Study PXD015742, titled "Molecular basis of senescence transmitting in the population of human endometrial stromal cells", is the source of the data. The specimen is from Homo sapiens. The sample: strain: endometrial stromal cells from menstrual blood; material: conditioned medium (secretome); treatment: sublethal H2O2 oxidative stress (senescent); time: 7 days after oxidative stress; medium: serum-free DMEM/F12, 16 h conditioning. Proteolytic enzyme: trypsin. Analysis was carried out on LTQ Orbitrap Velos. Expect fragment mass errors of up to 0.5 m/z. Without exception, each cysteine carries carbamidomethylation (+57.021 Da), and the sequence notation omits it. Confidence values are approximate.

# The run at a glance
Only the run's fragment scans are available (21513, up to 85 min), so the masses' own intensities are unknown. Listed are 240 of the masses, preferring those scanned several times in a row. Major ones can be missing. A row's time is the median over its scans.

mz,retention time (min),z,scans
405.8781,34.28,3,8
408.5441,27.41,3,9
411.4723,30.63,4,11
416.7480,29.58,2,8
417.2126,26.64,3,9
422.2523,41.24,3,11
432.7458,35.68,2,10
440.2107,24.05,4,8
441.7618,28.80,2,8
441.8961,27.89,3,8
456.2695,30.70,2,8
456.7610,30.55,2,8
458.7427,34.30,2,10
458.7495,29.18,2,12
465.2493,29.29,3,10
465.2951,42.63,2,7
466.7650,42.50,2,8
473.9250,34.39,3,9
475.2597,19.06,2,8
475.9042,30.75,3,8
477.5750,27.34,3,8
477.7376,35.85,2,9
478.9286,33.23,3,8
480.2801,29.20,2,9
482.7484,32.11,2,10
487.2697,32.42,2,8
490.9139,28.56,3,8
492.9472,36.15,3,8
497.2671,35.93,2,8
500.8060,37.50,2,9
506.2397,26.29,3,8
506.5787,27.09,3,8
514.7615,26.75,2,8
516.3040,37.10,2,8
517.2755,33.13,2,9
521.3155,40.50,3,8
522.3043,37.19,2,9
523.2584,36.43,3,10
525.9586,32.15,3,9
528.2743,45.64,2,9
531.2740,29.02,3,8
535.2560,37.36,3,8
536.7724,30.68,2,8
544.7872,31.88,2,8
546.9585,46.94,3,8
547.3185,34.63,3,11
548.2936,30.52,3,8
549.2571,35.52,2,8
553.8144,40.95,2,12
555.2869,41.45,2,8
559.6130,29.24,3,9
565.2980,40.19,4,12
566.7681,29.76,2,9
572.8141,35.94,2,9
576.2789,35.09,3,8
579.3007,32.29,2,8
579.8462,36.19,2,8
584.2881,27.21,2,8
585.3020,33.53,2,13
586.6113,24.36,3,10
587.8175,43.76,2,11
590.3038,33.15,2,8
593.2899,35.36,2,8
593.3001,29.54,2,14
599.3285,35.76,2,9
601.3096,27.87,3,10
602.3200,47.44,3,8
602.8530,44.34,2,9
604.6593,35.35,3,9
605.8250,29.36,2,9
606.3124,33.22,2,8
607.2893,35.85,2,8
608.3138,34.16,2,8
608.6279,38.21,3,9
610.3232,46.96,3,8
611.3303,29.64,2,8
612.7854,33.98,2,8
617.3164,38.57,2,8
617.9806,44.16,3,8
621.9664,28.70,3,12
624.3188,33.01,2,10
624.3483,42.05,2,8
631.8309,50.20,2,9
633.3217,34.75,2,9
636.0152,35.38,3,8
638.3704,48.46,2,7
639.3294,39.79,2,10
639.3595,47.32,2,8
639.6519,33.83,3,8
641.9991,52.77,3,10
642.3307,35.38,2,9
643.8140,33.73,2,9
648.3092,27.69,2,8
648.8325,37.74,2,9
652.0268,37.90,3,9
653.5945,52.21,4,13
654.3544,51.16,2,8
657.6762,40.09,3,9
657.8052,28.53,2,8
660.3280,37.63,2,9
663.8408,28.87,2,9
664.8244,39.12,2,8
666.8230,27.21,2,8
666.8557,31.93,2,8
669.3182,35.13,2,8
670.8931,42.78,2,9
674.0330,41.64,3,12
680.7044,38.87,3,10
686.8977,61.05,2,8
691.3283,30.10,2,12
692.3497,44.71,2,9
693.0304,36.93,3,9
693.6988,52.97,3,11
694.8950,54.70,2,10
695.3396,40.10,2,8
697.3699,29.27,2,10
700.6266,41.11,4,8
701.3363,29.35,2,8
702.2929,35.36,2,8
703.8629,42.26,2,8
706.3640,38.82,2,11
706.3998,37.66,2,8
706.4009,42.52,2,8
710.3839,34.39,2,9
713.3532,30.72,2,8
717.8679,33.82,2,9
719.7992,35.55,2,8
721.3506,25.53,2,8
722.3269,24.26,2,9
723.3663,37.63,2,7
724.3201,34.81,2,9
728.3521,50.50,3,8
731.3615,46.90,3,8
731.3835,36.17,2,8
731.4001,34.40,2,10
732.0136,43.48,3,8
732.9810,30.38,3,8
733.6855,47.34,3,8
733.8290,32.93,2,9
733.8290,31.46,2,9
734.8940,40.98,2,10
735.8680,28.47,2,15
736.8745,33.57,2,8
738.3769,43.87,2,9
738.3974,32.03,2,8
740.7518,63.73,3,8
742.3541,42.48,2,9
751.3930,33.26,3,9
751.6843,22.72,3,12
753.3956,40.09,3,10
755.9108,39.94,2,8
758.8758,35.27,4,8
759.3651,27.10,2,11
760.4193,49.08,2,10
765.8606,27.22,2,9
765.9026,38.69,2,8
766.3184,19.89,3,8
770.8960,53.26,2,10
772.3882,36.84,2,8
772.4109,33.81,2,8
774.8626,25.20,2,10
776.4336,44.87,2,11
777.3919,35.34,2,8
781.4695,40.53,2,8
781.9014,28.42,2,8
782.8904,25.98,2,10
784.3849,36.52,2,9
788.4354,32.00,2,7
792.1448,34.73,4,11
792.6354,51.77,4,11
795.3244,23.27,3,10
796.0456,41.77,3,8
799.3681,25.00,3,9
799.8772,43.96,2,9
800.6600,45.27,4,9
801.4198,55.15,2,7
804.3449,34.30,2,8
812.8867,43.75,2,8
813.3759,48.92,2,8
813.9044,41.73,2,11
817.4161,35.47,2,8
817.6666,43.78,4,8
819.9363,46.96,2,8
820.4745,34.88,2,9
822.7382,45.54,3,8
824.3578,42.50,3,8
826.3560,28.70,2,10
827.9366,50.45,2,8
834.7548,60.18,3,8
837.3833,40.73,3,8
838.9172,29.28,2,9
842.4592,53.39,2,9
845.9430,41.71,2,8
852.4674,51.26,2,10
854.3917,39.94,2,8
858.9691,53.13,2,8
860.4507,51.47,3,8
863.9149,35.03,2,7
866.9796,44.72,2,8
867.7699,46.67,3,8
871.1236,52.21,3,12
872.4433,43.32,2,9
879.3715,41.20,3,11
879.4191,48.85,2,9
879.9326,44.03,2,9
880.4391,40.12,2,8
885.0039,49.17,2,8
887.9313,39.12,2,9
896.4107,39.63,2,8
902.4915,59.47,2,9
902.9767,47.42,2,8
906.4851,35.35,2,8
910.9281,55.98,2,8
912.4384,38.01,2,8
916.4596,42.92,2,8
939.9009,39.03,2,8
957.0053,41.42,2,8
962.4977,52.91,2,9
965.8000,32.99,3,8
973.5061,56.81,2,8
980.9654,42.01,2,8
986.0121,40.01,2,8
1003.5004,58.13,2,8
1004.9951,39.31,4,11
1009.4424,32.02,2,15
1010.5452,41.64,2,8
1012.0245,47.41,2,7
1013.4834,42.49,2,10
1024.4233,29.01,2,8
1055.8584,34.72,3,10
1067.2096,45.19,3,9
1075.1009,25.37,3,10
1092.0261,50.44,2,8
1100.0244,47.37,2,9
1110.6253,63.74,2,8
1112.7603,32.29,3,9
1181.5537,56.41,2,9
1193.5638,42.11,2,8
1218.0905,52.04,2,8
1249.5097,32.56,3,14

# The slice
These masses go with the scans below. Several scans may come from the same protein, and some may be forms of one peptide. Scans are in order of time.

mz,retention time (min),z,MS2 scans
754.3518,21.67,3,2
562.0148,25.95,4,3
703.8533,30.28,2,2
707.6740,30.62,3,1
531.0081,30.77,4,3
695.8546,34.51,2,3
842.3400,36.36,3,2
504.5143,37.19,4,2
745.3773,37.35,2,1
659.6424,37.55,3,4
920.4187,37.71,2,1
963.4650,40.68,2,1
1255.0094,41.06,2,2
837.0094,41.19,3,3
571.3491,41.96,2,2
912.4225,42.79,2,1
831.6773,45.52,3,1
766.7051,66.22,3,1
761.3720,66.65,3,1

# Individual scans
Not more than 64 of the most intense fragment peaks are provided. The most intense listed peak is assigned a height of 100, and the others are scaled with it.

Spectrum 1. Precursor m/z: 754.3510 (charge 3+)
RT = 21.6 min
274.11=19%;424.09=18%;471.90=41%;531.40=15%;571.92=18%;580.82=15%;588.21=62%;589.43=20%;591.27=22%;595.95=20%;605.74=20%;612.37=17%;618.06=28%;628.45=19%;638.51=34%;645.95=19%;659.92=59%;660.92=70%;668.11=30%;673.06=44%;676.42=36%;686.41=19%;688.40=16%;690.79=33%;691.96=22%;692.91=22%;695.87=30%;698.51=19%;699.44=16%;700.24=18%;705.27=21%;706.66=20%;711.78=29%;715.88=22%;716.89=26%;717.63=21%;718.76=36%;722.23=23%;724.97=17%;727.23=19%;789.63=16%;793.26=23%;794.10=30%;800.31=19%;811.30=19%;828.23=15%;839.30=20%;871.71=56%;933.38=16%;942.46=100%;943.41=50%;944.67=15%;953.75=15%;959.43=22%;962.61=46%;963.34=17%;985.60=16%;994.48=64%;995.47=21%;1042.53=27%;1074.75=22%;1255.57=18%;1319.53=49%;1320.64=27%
Candidate: LCM[Oxidation]VRPCEQEPEQPTDKK, near certain, 99%
From: CCN family member 3 (CCN3, P48745)
Annotated peaks: 942.46 = y8; 588.21 = y5; 871.71 = y14^2; 943.41 = y8+i; 1319.53 = b10; 471.90 = y8^2; 676.42 = b5; 1320.64 = b10+i; 716.89 = y17^3; 793.26 = y13^2; 1074.75 = y17^2; 595.95 = b9^2; 274.11 = b2; 933.38 = b7

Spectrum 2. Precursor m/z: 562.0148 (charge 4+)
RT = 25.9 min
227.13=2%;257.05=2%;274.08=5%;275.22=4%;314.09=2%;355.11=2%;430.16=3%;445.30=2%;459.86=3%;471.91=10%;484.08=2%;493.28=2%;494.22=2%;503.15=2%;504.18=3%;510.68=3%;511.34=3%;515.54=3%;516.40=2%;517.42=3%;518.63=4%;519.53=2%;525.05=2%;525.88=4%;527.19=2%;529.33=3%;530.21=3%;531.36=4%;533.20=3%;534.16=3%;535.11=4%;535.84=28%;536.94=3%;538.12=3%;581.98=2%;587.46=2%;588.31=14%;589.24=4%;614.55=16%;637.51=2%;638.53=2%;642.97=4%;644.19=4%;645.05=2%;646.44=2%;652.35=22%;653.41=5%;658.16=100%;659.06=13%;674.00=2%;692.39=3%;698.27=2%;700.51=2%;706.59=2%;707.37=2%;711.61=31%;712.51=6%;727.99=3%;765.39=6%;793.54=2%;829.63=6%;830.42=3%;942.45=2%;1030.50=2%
Relative to scan 1, the neutral mass is about 16.00 Da lighter. Recurring here: scan 1's b2, y5, y8, y8^2 and y13^2. Moved by the same mass, divided by the ion's charge: scan 1's y17^3 to 711.61.
Candidate: LCMVRPCEQEPEQPTDKK, near certain, 99%
From: CCN family member 3 (CCN3, P48745)
Annotated peaks: 658.16 = y16^3; 711.61 = y17^3; 652.35 = b10^2; 614.55 = y15^3; 588.31 = y5; 471.91 = y8^2; 765.39 = b12^2; 274.08 = b2; 589.24 = y5+i; 504.18 = b4; 793.54 = y13^2; 942.45 = y8

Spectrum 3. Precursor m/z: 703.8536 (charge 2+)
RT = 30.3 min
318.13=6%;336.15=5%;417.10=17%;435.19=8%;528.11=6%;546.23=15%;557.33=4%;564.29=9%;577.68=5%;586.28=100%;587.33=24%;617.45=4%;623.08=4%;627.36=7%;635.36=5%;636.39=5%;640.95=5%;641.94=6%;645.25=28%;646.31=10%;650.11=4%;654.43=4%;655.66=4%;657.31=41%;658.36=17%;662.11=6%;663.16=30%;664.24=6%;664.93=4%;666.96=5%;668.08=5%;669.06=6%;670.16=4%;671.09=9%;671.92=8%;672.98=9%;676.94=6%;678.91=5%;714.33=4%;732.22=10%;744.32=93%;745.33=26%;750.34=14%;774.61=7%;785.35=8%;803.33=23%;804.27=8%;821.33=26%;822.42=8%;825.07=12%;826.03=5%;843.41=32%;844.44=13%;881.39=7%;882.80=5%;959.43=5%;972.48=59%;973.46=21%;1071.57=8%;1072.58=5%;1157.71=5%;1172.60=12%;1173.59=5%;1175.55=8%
Candidate: SM[Oxidation]TVEVSAPSGIGR, near certain, 99%
From: Pregnancy-specific beta-1-glycoprotein 5 (PSG5, Q15238)
Annotated peaks: 586.28 = y6; 744.32 = y8; 972.48 = y10; 657.31 = y7; 843.41 = y9; 663.16 = b6; 645.25 = b6-H2O; 745.33 = y8+i; 821.33 = b8; 587.33 = y6+i; 803.33 = b8-H2O; 973.46 = y10+i; 417.10 = b4-H2O; 658.36 = y7+i; 546.23 = b5-H2O; 750.34 = b7; 844.44 = y9+i; 1172.60 = y12; 646.31 = b6-H2O+i; 732.22 = b7-H2O; 564.29 = b5; 1175.55 = b12; 435.19 = b4; 804.27 = b8-H2O+i; 822.42 = b8+i; 1071.57 = y11; 664.24 = b6+i; 318.13 = b3-H2O; 635.36 = a6; 1173.59 = y12+i; 1072.58 = y11+i; 336.15 = b3

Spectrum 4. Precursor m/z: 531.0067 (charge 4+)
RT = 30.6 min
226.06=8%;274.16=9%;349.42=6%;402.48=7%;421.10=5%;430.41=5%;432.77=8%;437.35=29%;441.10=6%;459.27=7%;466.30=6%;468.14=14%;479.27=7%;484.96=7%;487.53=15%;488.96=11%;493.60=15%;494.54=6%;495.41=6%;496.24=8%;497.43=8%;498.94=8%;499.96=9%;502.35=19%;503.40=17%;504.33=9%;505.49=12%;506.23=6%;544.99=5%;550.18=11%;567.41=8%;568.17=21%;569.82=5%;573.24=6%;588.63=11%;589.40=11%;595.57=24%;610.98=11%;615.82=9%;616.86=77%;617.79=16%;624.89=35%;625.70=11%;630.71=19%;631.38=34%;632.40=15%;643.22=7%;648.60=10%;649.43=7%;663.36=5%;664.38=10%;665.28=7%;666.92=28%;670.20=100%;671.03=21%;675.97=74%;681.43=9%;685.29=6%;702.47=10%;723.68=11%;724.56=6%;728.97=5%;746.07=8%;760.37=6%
Candidate: LCM[Oxidation]VRPCEADLEENIKK, near certain, 99%
From: CCN family member 2 (CCN2, P29279)
Annotated peaks: 670.20 = y16^3; 616.86 = y15^3; 624.89 = b10^2; 631.38 = y5; 437.35 = y7^2; 502.35 = y4; 632.40 = y5+i; 723.68 = y12^2; 681.43 = b11^2; 274.16 = b2; 567.41 = b9^2; 746.07 = b12^2; 760.37 = y6; 421.10 = b3

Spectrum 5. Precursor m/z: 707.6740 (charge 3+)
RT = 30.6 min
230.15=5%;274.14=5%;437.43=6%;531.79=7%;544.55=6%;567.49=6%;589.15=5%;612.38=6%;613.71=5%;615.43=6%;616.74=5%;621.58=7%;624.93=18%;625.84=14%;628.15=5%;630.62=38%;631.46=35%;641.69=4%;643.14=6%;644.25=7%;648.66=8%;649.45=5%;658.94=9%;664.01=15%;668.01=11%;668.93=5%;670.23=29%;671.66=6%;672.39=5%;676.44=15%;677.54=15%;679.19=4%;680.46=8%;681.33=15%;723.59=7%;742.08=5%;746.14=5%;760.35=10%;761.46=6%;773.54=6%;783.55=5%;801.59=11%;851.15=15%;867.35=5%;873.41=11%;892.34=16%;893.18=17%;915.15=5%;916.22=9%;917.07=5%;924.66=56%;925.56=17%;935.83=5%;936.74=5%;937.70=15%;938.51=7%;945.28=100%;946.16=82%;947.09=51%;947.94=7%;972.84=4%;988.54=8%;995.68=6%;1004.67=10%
The same neutral mass as scan 4, at another charge and at about the same time. The peaks in common include that scan's b2, b10^2, b11^2, y6, y12^2 and y16^3.
Candidate: LCM[Oxidation]VRPCEADLEENIKK, near certain, 99%
From: CCN family member 2 (CCN2, P29279)
Annotated peaks: 924.66 = y15^2; 670.23 = y16^3; 624.93 = b10^2; 681.33 = b11^2; 851.15 = y14^2; 676.44 = b5; 801.59 = y13^2 or b13-H2O^2; 873.41 = y7; 1004.67 = y16^2; 760.35 = y6; 988.54 = y8; 531.79 = b8^2; 723.59 = y12^2; 761.46 = y6+i; 773.54 = b6; 274.14 = b2; 867.35 = b14^2

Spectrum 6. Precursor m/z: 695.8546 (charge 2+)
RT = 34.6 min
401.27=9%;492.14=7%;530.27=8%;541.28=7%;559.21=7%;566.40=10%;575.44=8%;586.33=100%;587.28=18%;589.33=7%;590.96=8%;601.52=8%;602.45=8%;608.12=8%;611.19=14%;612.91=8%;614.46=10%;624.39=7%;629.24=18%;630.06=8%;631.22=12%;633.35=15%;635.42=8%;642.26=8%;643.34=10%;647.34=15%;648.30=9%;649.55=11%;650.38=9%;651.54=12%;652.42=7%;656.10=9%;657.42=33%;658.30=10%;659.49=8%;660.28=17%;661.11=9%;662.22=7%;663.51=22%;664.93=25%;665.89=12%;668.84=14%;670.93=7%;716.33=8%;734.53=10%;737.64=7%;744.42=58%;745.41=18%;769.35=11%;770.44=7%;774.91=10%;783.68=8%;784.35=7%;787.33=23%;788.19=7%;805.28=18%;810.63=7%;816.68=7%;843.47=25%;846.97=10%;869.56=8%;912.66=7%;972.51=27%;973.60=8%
Against scan 3, the neutral mass is about 16.00 Da lighter. The peaks in common include scan 3's y6, y7, y8, y9 and y10. Moved by the same mass: that scan's b6 to 647.34, b8 to 805.28.
Candidate: SMTVEVSAPSGIGR, near certain, 99%
From: Pregnancy-specific beta-1-glycoprotein 5 (PSG5, Q15238)
Annotated peaks: 586.33 = y6; 744.42 = y8; 657.42 = y7; 972.51 = y10; 843.47 = y9; 787.33 = b8-H2O; 805.28 = b8; 587.28 = y6+i; 745.41 = y8+i; 629.24 = b6-H2O; 647.34 = b6; 658.30 = y7+i; 401.27 = b4-H2O; 973.60 = y10+i; 530.27 = b5-H2O; 630.06 = b6-H2O+i; 716.33 = b7-H2O; 788.19 = b8-H2O+i

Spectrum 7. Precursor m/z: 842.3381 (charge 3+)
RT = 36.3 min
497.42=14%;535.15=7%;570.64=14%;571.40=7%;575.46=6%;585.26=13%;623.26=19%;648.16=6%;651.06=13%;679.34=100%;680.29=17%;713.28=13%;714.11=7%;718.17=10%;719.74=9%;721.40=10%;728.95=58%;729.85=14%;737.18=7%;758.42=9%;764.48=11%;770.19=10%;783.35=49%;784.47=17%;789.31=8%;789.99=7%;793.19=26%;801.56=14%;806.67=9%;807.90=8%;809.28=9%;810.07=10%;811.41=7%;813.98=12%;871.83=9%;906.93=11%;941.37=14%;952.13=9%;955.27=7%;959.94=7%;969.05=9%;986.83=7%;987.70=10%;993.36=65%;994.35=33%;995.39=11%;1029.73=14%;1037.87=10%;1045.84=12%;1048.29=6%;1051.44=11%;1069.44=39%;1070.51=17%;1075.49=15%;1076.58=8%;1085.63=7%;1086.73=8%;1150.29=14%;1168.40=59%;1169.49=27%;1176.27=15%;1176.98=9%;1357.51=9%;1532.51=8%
Candidate: YQCTCLDGAVGCM[Oxidation]PLCSM[Oxidation]DVR, near certain, 99%
From: CCN family member 2 (CCN2, P29279)
Annotated peaks: 679.34 = y11^2; 993.36 = y8; 1168.40 = b10; 728.95 = y12^2; 783.35 = y6; 1069.44 = b9; 994.35 = y8+i; 1169.49 = b10+i; 793.19 = y14^2; 623.26 = y5; 1070.51 = b9+i; 784.47 = y6+i; 1176.27 = b20^2; 497.42 = y8^2; 941.37 = b7; 651.06 = y10^2; 713.28 = b5; 764.48 = y13^2; 906.93 = y16^2; 1051.44 = b9-H2O; 1037.87 = y18^2; 809.28 = b6-NH3; 1357.51 = y11; 952.13 = b16^2; 871.83 = b15^2; 1532.51 = b13; 714.11 = b5+i

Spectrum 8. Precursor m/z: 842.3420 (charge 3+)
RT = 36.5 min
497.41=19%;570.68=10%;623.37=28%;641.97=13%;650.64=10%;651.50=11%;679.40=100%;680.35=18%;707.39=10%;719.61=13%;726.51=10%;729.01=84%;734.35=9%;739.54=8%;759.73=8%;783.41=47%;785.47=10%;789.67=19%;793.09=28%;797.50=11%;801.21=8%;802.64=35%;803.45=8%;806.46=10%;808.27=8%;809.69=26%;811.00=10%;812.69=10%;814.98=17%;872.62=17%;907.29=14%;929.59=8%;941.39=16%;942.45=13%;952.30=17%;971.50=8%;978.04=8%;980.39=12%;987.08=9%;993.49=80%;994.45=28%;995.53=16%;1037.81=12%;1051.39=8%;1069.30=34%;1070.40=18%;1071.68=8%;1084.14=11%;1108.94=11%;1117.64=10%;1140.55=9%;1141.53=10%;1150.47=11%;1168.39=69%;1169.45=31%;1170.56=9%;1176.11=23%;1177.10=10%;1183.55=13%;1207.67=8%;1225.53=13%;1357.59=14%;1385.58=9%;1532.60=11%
The same precursor as scan 7 and at about the same time. Shared peaks include scan 7's y8, y8^2, y11, y11^2, y12^2, y14^2, y16^2 and y18^2.
Candidate: YQCTCLDGAVGCM[Oxidation]PLCSM[Oxidation]DVR, near certain, 99%
From: CCN family member 2 (CCN2, P29279)
Annotated peaks: 679.40 = y11^2; 729.01 = y12^2; 993.49 = y8; 1168.39 = b10; 783.41 = y6; 1069.30 = b9 or b18^2; 1169.45 = b10+i; 994.45 = y8+i; 793.09 = y14^2; 623.37 = y5; 1176.11 = b20^2; 497.41 = y8^2; 952.30 = b16^2; 941.39 = b7; 1357.59 = y11; 907.29 = y16^2; 1225.53 = b11; 980.39 = b8-H2O; 1037.81 = y18^2; 1150.47 = b10-H2O; 1532.60 = b13; 806.46 = b14-H2O^2; 1117.64 = y19^2 or b19-H2O^2; 987.08 = y17^2; 1140.55 = y9; 1385.58 = b12; 808.27 = b6-H2O; 978.04 = y17-H2O^2; 1207.67 = b11-H2O; 1051.39 = b9-H2O

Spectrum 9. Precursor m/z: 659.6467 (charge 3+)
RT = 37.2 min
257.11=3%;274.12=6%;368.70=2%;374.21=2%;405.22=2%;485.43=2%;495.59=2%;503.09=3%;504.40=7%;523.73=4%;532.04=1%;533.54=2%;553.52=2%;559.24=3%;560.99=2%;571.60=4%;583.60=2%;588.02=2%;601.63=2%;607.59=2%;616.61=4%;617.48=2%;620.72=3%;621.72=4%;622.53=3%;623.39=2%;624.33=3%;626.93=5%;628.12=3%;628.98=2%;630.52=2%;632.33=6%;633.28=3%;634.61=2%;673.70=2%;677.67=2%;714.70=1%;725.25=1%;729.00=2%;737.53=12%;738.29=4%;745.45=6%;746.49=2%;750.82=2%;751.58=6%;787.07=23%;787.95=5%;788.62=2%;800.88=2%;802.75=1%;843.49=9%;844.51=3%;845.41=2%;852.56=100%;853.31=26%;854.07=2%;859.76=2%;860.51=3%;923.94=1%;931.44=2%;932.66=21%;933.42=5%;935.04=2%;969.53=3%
Relative to scan 5, the neutral mass is about 144.08 Da lighter. The peaks in common include scan 5's b2. Shifted by that mass, divided by the ion's charge: that scan's y15^2 to 852.56 (y14^2 here), y16^2 to 932.66 (y15^2 here).
Candidate: LCMVRPCEADLEENIK, near certain, 99%
From: CCN family member 2 (CCN2, P29279)
Annotated peaks: 852.56 = y14^2; 787.07 = y13^2; 932.66 = y15^2; 737.53 = y12^2; 843.49 = y7-NH3 or y14-H2O^2; 504.40 = b4; 632.33 = y5; 274.12 = b2; 745.45 = y6; 523.73 = b8^2; 860.51 = y7; 559.24 = b9^2; 633.28 = y5+i; 405.22 = b3; 746.49 = y6+i

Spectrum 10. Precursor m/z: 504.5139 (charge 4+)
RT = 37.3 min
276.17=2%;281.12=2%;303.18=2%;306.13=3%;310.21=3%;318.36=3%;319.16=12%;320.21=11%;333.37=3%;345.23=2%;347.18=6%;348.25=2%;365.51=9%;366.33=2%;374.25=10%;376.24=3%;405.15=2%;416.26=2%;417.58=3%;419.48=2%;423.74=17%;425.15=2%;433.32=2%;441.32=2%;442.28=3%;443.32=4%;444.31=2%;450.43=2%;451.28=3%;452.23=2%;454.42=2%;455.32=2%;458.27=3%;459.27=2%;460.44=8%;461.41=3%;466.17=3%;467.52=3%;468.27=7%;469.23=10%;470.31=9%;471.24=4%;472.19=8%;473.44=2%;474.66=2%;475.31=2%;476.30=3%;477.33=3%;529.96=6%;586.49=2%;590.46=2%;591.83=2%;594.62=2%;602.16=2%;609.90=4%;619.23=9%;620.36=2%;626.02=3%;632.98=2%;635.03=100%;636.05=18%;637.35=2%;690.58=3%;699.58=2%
Candidate: VNQFFKTMLASKSAEEGK, very likely, 90%
From: Dedicator of cytokinesis protein 2 (DOCK2, Q92608)
Annotated peaks: 619.23 = b5-NH3

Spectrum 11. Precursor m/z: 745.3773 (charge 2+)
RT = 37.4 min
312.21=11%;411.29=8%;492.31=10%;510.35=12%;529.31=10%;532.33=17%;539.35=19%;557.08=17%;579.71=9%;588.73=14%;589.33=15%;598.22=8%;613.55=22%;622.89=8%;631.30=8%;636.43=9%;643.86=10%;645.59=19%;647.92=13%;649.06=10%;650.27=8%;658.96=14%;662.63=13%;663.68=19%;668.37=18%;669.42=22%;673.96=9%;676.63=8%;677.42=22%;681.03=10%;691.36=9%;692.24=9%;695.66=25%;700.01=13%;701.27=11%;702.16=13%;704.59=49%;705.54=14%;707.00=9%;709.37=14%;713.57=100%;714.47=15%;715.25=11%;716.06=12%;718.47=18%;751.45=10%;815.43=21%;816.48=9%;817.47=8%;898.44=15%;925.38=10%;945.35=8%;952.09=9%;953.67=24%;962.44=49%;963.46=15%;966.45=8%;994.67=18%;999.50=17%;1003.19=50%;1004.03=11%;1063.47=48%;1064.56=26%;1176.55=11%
Candidate: EALLTFM[Oxidation]EQVHR, near certain, 99%
From: Adipocyte enhancer-binding protein 1 (AEBP1, Q8IUX7)
Annotated peaks: 962.44 = y7; 1063.47 = y8; 1064.56 = y8+i; 815.43 = y6; 539.35 = y4; 645.59 = y10^2; 668.37 = y5; 532.33 = y8^2; 963.46 = y7+i; 510.35 = b5-H2O; 1176.55 = y9; 312.21 = y2; 681.03 = y11^2; 816.48 = y6+i; 411.29 = y3; 945.35 = y7-NH3

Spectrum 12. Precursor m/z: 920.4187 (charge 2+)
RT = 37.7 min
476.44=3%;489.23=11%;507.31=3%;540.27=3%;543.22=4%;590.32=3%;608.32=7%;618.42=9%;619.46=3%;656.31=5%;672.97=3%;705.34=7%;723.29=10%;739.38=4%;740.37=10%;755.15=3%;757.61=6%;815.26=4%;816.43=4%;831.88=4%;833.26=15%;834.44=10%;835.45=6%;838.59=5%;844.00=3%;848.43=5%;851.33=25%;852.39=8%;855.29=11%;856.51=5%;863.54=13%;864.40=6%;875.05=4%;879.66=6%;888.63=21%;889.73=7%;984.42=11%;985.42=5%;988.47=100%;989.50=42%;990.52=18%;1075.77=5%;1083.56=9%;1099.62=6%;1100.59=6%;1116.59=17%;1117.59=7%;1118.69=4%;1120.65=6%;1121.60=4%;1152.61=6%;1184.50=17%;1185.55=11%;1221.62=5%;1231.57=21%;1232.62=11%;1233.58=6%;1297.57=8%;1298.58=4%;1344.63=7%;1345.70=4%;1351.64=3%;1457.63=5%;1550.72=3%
Candidate: IPTACITVEDAEM[Oxidation]MSR, toss-up, 55%; or IPTACITVEDAEMM[Oxidation]SR, toss-up, 40%
From: Carboxypeptidase Q (CPQ, Q9Y646)
Annotated peaks (best match): 1184.50 = y10; 984.42 = y8; 1185.55 = y10+i; 855.29 = y7; 723.29 = y6-NH3; 740.37 = y6; 1083.56 = y9; 1297.57 = y11; 1100.59 = b10; 856.51 = b8; 1457.63 = y12; 656.31 = b6; 838.59 = b8-H2O; 739.38 = b7-H2O; 543.22 = b5; 1298.58 = y11+i; 1550.72 = a14; 540.27 = y4

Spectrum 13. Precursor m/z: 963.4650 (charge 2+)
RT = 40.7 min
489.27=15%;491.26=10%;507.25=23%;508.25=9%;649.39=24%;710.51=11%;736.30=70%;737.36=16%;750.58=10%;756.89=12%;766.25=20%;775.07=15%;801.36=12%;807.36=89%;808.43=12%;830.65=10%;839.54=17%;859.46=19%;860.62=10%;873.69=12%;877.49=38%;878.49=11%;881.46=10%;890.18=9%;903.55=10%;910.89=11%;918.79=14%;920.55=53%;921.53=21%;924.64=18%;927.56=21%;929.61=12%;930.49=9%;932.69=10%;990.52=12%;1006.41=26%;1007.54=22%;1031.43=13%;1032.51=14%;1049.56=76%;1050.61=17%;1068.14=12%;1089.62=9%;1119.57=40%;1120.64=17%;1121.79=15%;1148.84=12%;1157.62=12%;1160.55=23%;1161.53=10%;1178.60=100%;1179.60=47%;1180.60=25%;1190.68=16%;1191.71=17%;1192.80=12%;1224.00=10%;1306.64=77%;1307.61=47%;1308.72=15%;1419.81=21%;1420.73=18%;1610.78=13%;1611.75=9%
Candidate: TFEEIKEEIASCGDVAK, near certain, 99%
From: Carboxypeptidase Q (CPQ, Q9Y646)
Annotated peaks: 1178.60 = y11; 807.36 = y8; 1306.64 = y12; 1049.56 = y10; 736.30 = y7; 920.55 = y9; 1307.61 = y12+i; 1179.60 = y11+i; 1119.57 = b9; 877.49 = b7; 1006.41 = b8; 649.39 = y6; 1160.55 = y11-H2O; 507.25 = b4; 1419.81 = y13; 921.53 = y9+i; 859.46 = b7-H2O; 1420.73 = y13+i; 839.54 = y15^2; 1050.61 = y10+i; 1120.64 = b9+i; 737.36 = y7+i; 1190.68 = b10; 489.27 = y5 or b4-H2O; 775.07 = y14^2; 1032.51 = y10-NH3; 808.43 = y8+i; 710.51 = y13^2 or b12-H2O^2; 878.49 = b7+i; 860.62 = b7-H2O+i; 508.25 = b4+i

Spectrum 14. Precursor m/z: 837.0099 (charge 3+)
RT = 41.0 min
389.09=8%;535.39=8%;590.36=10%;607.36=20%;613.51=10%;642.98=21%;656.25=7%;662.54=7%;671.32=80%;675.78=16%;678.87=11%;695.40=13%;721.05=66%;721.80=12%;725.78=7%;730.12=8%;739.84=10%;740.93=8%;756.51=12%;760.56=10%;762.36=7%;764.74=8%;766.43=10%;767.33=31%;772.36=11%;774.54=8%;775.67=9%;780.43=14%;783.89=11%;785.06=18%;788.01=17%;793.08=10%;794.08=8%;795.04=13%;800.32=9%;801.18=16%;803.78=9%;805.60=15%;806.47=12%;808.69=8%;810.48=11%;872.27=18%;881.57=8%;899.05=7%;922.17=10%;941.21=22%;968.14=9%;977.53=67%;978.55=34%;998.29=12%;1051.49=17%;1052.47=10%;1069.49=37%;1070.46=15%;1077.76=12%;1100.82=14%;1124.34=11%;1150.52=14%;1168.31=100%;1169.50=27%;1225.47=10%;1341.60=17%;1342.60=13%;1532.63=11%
Relative to scan 7, this peptide measures about 15.98 Da lighter. The peaks in common include scan 7's b9 and b13. Shifted by that mass, divided by the ion's charge: that scan's b20^2 to 1168.31, y5 to 607.36, y6 to 767.33, y8 to 977.53, y10^2 to 642.98.
Candidate: YQCTCLDGAVGCM[Oxidation]PLCSMDVR, near certain, 99%
From: CCN family member 2 (CCN2, P29279)
Annotated peaks: 1168.31 = b20^2; 671.32 = y11^2; 977.53 = y8; 721.05 = y12^2; 1069.49 = b9; 978.55 = y8+i; 767.33 = y6; 642.98 = y10^2; 607.36 = y5; 785.06 = y14^2; 1341.60 = y11; 1051.49 = b9-H2O; 1070.46 = b9+i; 1150.52 = b10-H2O; 1342.60 = y11+i; 756.51 = y13^2; 998.29 = b8; 1532.63 = b13; 1225.47 = b11; 613.51 = b11^2; 590.36 = y5-NH3; 535.39 = b9^2 or b4-H2O; 899.05 = y16^2; 662.54 = y11-H2O^2

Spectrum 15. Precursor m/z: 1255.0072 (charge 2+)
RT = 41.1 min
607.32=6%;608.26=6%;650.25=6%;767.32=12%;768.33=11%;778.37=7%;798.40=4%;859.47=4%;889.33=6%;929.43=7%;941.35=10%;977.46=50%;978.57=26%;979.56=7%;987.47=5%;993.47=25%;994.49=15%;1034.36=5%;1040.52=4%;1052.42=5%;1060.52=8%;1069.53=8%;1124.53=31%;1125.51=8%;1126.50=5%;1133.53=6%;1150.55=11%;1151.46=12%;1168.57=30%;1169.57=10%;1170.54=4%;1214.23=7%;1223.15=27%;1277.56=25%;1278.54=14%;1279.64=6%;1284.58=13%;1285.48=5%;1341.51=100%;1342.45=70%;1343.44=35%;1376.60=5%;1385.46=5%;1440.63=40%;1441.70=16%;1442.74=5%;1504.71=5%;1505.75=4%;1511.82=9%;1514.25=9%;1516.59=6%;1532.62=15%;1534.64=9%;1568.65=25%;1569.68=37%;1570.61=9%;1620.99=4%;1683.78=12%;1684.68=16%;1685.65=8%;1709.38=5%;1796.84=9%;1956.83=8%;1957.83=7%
Same neutral mass as scan 14, in a different charge state and at about the same time. Shared peaks include scan 14's b9, b13, y5, y6, y8 and y11.
Candidate: YQCTCLDGAVGCM[Oxidation]PLCSMDVR, near certain, 99%
From: CCN family member 2 (CCN2, P29279)
Annotated peaks: 1341.51 = y11; 1342.45 = y11+i; 977.46 = y8; 1440.63 = y12; 1124.53 = y9; 1168.57 = b10; 978.57 = y8+i; 1568.65 = y14; 1441.70 = y12+i; 1684.68 = y15+i; 1532.62 = b13; 1284.58 = y10; 1683.78 = y15; 1151.46 = b10-NH3; 767.32 = y6; 1150.55 = b10-H2O; 1169.57 = b10+i; 941.35 = b7; 1796.84 = y16; 1511.82 = y13; 1069.53 = b9; 1956.83 = y17; 1125.51 = y9+i; 1957.83 = y17+i; 607.32 = y5; 1385.46 = b12; 1052.42 = b9-NH3; 1285.48 = y10+i; 798.40 = a6

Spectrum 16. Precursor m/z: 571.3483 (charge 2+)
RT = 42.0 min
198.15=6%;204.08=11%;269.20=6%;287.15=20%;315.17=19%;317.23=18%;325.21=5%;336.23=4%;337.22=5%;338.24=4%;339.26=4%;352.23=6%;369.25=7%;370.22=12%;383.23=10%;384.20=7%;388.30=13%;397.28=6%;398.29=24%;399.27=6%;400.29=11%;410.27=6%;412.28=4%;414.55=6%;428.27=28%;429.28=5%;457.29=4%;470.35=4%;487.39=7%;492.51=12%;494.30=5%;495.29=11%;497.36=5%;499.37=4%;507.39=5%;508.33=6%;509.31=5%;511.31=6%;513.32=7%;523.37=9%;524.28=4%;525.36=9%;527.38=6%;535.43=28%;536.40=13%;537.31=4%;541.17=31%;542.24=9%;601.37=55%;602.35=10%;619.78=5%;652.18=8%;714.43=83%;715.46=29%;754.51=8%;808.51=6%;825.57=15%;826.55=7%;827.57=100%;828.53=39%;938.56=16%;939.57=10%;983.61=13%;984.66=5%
Candidate: ASGVLINVALGK, near certain, 99%
From: Polypeptide N-acetylgalactosaminyltransferase 5 (GALNT5, Q7Z7M9)
Annotated peaks: 827.57 = y8; 714.43 = y7; 601.37 = y6; 828.53 = y8+i; 541.17 = b6; 715.46 = y7+i; 428.27 = b5; 287.15 = a4; 315.17 = b4; 317.23 = y3; 938.56 = b10; 825.57 = b9; 388.30 = y4; 983.61 = y10; 370.22 = y4-H2O; 492.51 = y10^2; 204.08 = y2; 400.29 = a5; 939.57 = b10+i; 602.35 = y6+i; 542.24 = b6+i; 523.37 = b6-H2O; 754.51 = b8; 487.39 = y5; 513.32 = a6; 826.55 = b9+i; 410.27 = b5-H2O; 198.15 = b3-H2O; 808.51 = b9-NH3; 984.66 = y10+i; 429.28 = b5+i; 470.35 = y5-NH3; 524.28 = b6-H2O+i

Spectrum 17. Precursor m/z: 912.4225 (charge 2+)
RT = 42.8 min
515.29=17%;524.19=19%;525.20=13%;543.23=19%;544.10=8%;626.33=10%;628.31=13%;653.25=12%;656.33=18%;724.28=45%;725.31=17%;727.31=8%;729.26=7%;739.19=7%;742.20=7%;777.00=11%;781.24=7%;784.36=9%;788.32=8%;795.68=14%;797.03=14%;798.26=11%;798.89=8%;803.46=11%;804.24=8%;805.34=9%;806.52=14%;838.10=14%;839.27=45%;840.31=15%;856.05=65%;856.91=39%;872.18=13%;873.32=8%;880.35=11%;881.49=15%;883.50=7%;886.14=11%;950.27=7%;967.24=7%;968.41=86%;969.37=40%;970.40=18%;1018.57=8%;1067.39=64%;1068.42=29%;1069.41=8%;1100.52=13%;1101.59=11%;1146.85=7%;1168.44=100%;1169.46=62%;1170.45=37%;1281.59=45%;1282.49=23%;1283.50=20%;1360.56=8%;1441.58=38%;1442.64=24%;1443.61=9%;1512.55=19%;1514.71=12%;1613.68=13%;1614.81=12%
Candidate: IPTACITVEDAEMMSR, near certain, 99%
From: Carboxypeptidase Q (CPQ, Q9Y646)
Annotated peaks: 1168.44 = y10; 968.41 = y8; 856.05 = y15^2; 1067.39 = y9; 1169.46 = y10+i; 1281.59 = y11; 839.27 = y7; 724.28 = y6; 969.37 = y8+i; 1441.58 = y12; 1068.42 = y9+i; 1442.64 = y12+i; 1282.49 = y11+i; 543.23 = b5; 1512.55 = y13; 524.19 = y4; 656.33 = b6; 515.29 = a5; 725.31 = y6+i; 840.31 = y7+i; 1100.52 = b10; 628.31 = a6; 1613.68 = y14; 653.25 = y5; 1614.81 = y14+i; 1101.59 = b10+i; 544.10 = b5+i; 950.27 = y8-H2O; 729.26 = a7

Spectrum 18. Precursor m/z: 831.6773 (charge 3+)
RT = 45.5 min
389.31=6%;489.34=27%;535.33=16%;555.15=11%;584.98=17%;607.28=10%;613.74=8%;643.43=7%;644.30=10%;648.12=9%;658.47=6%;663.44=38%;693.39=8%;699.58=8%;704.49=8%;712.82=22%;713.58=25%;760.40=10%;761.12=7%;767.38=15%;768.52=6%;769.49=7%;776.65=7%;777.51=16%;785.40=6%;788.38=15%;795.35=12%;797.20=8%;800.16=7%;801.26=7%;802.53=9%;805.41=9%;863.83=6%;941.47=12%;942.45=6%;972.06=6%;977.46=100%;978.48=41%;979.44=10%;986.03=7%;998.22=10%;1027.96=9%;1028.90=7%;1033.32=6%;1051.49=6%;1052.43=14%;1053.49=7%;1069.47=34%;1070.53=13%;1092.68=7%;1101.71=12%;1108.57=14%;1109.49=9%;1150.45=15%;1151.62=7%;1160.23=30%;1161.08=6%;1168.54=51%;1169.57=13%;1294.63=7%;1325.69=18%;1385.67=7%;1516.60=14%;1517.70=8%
Compared with scan 15, this peptide measures about 15.99 Da lighter. The peaks in common include that scan's b7, b9, b10, b12, y5, y6 and y8. Shifted by that mass: that scan's b13 to 1516.60, y9 to 1108.57, y11 to 1325.69.
Candidate: YQCTCLDGAVGCMPLCSMDVR, near certain, 99%
From: CCN family member 2 (CCN2, P29279)
Annotated peaks: 977.46 = y8; 1168.54 = b10; 978.48 = y8+i; 663.44 = y11^2; 1069.47 = b9; 1160.23 = b20^2; 489.34 = y8^2; 712.82 = y12^2; 1325.69 = y11; 584.98 = b10^2; 535.33 = b4-H2O or b9^2; 767.38 = y6; 1108.57 = y9; 1516.60 = b13; 1052.43 = b9-NH3; 1169.57 = b10+i; 1070.53 = b9+i; 1101.71 = y19^2 or b19-H2O^2; 941.47 = b7; 607.28 = y5; 1109.49 = y9+i; 693.39 = b12^2; 1517.70 = b13+i; 1053.49 = b9-NH3+i; 1385.67 = b12; 1092.68 = y19-H2O^2; 389.31 = y3; 942.45 = b7+i; 768.52 = y6+i; 1051.49 = b9-H2O; 863.83 = b15^2

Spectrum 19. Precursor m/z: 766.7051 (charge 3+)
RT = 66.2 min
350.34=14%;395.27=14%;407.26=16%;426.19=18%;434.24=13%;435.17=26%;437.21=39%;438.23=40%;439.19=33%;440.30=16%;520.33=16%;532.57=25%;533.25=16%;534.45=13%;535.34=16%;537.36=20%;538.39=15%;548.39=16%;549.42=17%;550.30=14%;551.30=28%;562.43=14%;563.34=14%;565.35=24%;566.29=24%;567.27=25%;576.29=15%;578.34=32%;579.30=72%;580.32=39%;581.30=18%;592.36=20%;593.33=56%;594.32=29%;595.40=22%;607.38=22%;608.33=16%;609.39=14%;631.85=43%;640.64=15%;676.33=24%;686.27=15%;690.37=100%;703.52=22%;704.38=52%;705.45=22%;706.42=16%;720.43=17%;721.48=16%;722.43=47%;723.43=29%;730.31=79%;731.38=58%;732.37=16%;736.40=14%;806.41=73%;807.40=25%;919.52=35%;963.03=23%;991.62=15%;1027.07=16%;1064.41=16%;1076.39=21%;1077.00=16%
Candidate: NM[Oxidation]NVEEM[Oxidation]LASEVLGDFLGAVK, toss-up, 60%
From: Epsilon-sarcoglycan (SGCE, O43556), if the peptide is right
Annotated peaks: 690.37 = b12^2; 806.41 = y8; 631.85 = b11-H2O^2; 919.52 = y9; 807.40 = y8+i; 963.03 = b17^2; 1027.07 = b19^2; 1064.41 = b9; 576.29 = b10^2 or a5; 991.62 = b18^2

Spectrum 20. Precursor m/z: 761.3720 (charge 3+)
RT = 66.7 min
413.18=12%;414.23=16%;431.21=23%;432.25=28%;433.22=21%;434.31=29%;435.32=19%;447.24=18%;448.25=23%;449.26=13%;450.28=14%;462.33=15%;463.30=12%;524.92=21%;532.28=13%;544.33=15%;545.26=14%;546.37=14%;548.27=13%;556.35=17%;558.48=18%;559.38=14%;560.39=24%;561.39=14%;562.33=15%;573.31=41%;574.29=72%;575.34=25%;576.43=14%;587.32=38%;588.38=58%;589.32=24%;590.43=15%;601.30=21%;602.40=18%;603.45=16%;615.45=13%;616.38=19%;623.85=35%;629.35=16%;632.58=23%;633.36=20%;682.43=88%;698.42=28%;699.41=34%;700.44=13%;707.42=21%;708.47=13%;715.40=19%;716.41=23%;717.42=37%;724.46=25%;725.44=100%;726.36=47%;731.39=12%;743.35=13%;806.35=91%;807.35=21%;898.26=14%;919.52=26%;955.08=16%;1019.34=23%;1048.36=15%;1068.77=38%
Candidate: NMNVEEM[Oxidation]LASEVLGDFLGAVK, likely, 75%; or NM[Oxidation]NVEEMLASEVLGDFLGAVK, long shot, 15%
From: Epsilon-sarcoglycan (SGCE, O43556)
Annotated peaks (best match): 806.35 = y8; 682.43 = b12^2; 574.29 = y11^2; 588.38 = b5; 1068.77 = b20^2; 717.42 = b6; 623.85 = b11-H2O^2; 699.41 = b6-H2O; 919.52 = y9; 589.32 = b5+i; 1019.34 = y19^2 or b19^2; 807.35 = y8+i; 955.08 = b17^2; 1048.36 = b9; 700.44 = b6-H2O+i

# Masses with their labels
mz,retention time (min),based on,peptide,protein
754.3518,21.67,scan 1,LCM[Oxidation]VRPCEQEPEQPTDKK,CCN3
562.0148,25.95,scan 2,LCMVRPCEQEPEQPTDKK,CCN3
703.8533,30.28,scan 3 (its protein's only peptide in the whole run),SM[Oxidation]TVEVSAPSGIGR,PSG5 (rests on one peptide)
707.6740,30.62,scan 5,LCM[Oxidation]VRPCEADLEENIKK,CCN2
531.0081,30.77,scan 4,LCM[Oxidation]VRPCEADLEENIKK,CCN2
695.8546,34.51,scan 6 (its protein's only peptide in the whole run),SMTVEVSAPSGIGR,PSG5 (rests on one peptide)
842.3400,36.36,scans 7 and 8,YQCTCLDGAVGCM[Oxidation]PLCSM[Oxidation]DVR,CCN2
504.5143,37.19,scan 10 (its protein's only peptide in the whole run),VNQFFKTMLASKSAEEGK,DOCK2 (rests on one peptide)
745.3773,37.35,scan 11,EALLTFM[Oxidation]EQVHR,AEBP1
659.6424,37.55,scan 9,LCMVRPCEADLEENIK,CCN2
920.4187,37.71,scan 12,IPTACITVEDAEM[Oxidation]MSR (site uncertain),CPQ
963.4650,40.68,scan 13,TFEEIKEEIASCGDVAK,CPQ
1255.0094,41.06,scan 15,YQCTCLDGAVGCM[Oxidation]PLCSMDVR,CCN2
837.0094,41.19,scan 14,YQCTCLDGAVGCM[Oxidation]PLCSMDVR,CCN2
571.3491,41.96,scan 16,ASGVLINVALGK,GALNT5
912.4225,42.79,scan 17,IPTACITVEDAEMMSR,CPQ
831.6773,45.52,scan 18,YQCTCLDGAVGCMPLCSMDVR,CCN2
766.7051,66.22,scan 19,NM[Oxidation]NVEEM[Oxidation]LASEVLGDFLGAVK (uncertain),"SGCE, if the peptide is right"
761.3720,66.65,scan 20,NMNVEEM[Oxidation]LASEVLGDFLGAVK (site uncertain),SGCE

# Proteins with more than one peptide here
- Scans 4, 5, 7, 8, 9, 14, 15 and 18: 3 peptides of CCN family member 2 (CCN2, P29279). These scans cover residues 122-142 and 236-252 of its 349 residues.
- Scans 12, 13 and 17: 2 peptides of Carboxypeptidase Q (CPQ, Q9Y646). These scans cover residues 32-48 and 229-244 of its 472 residues.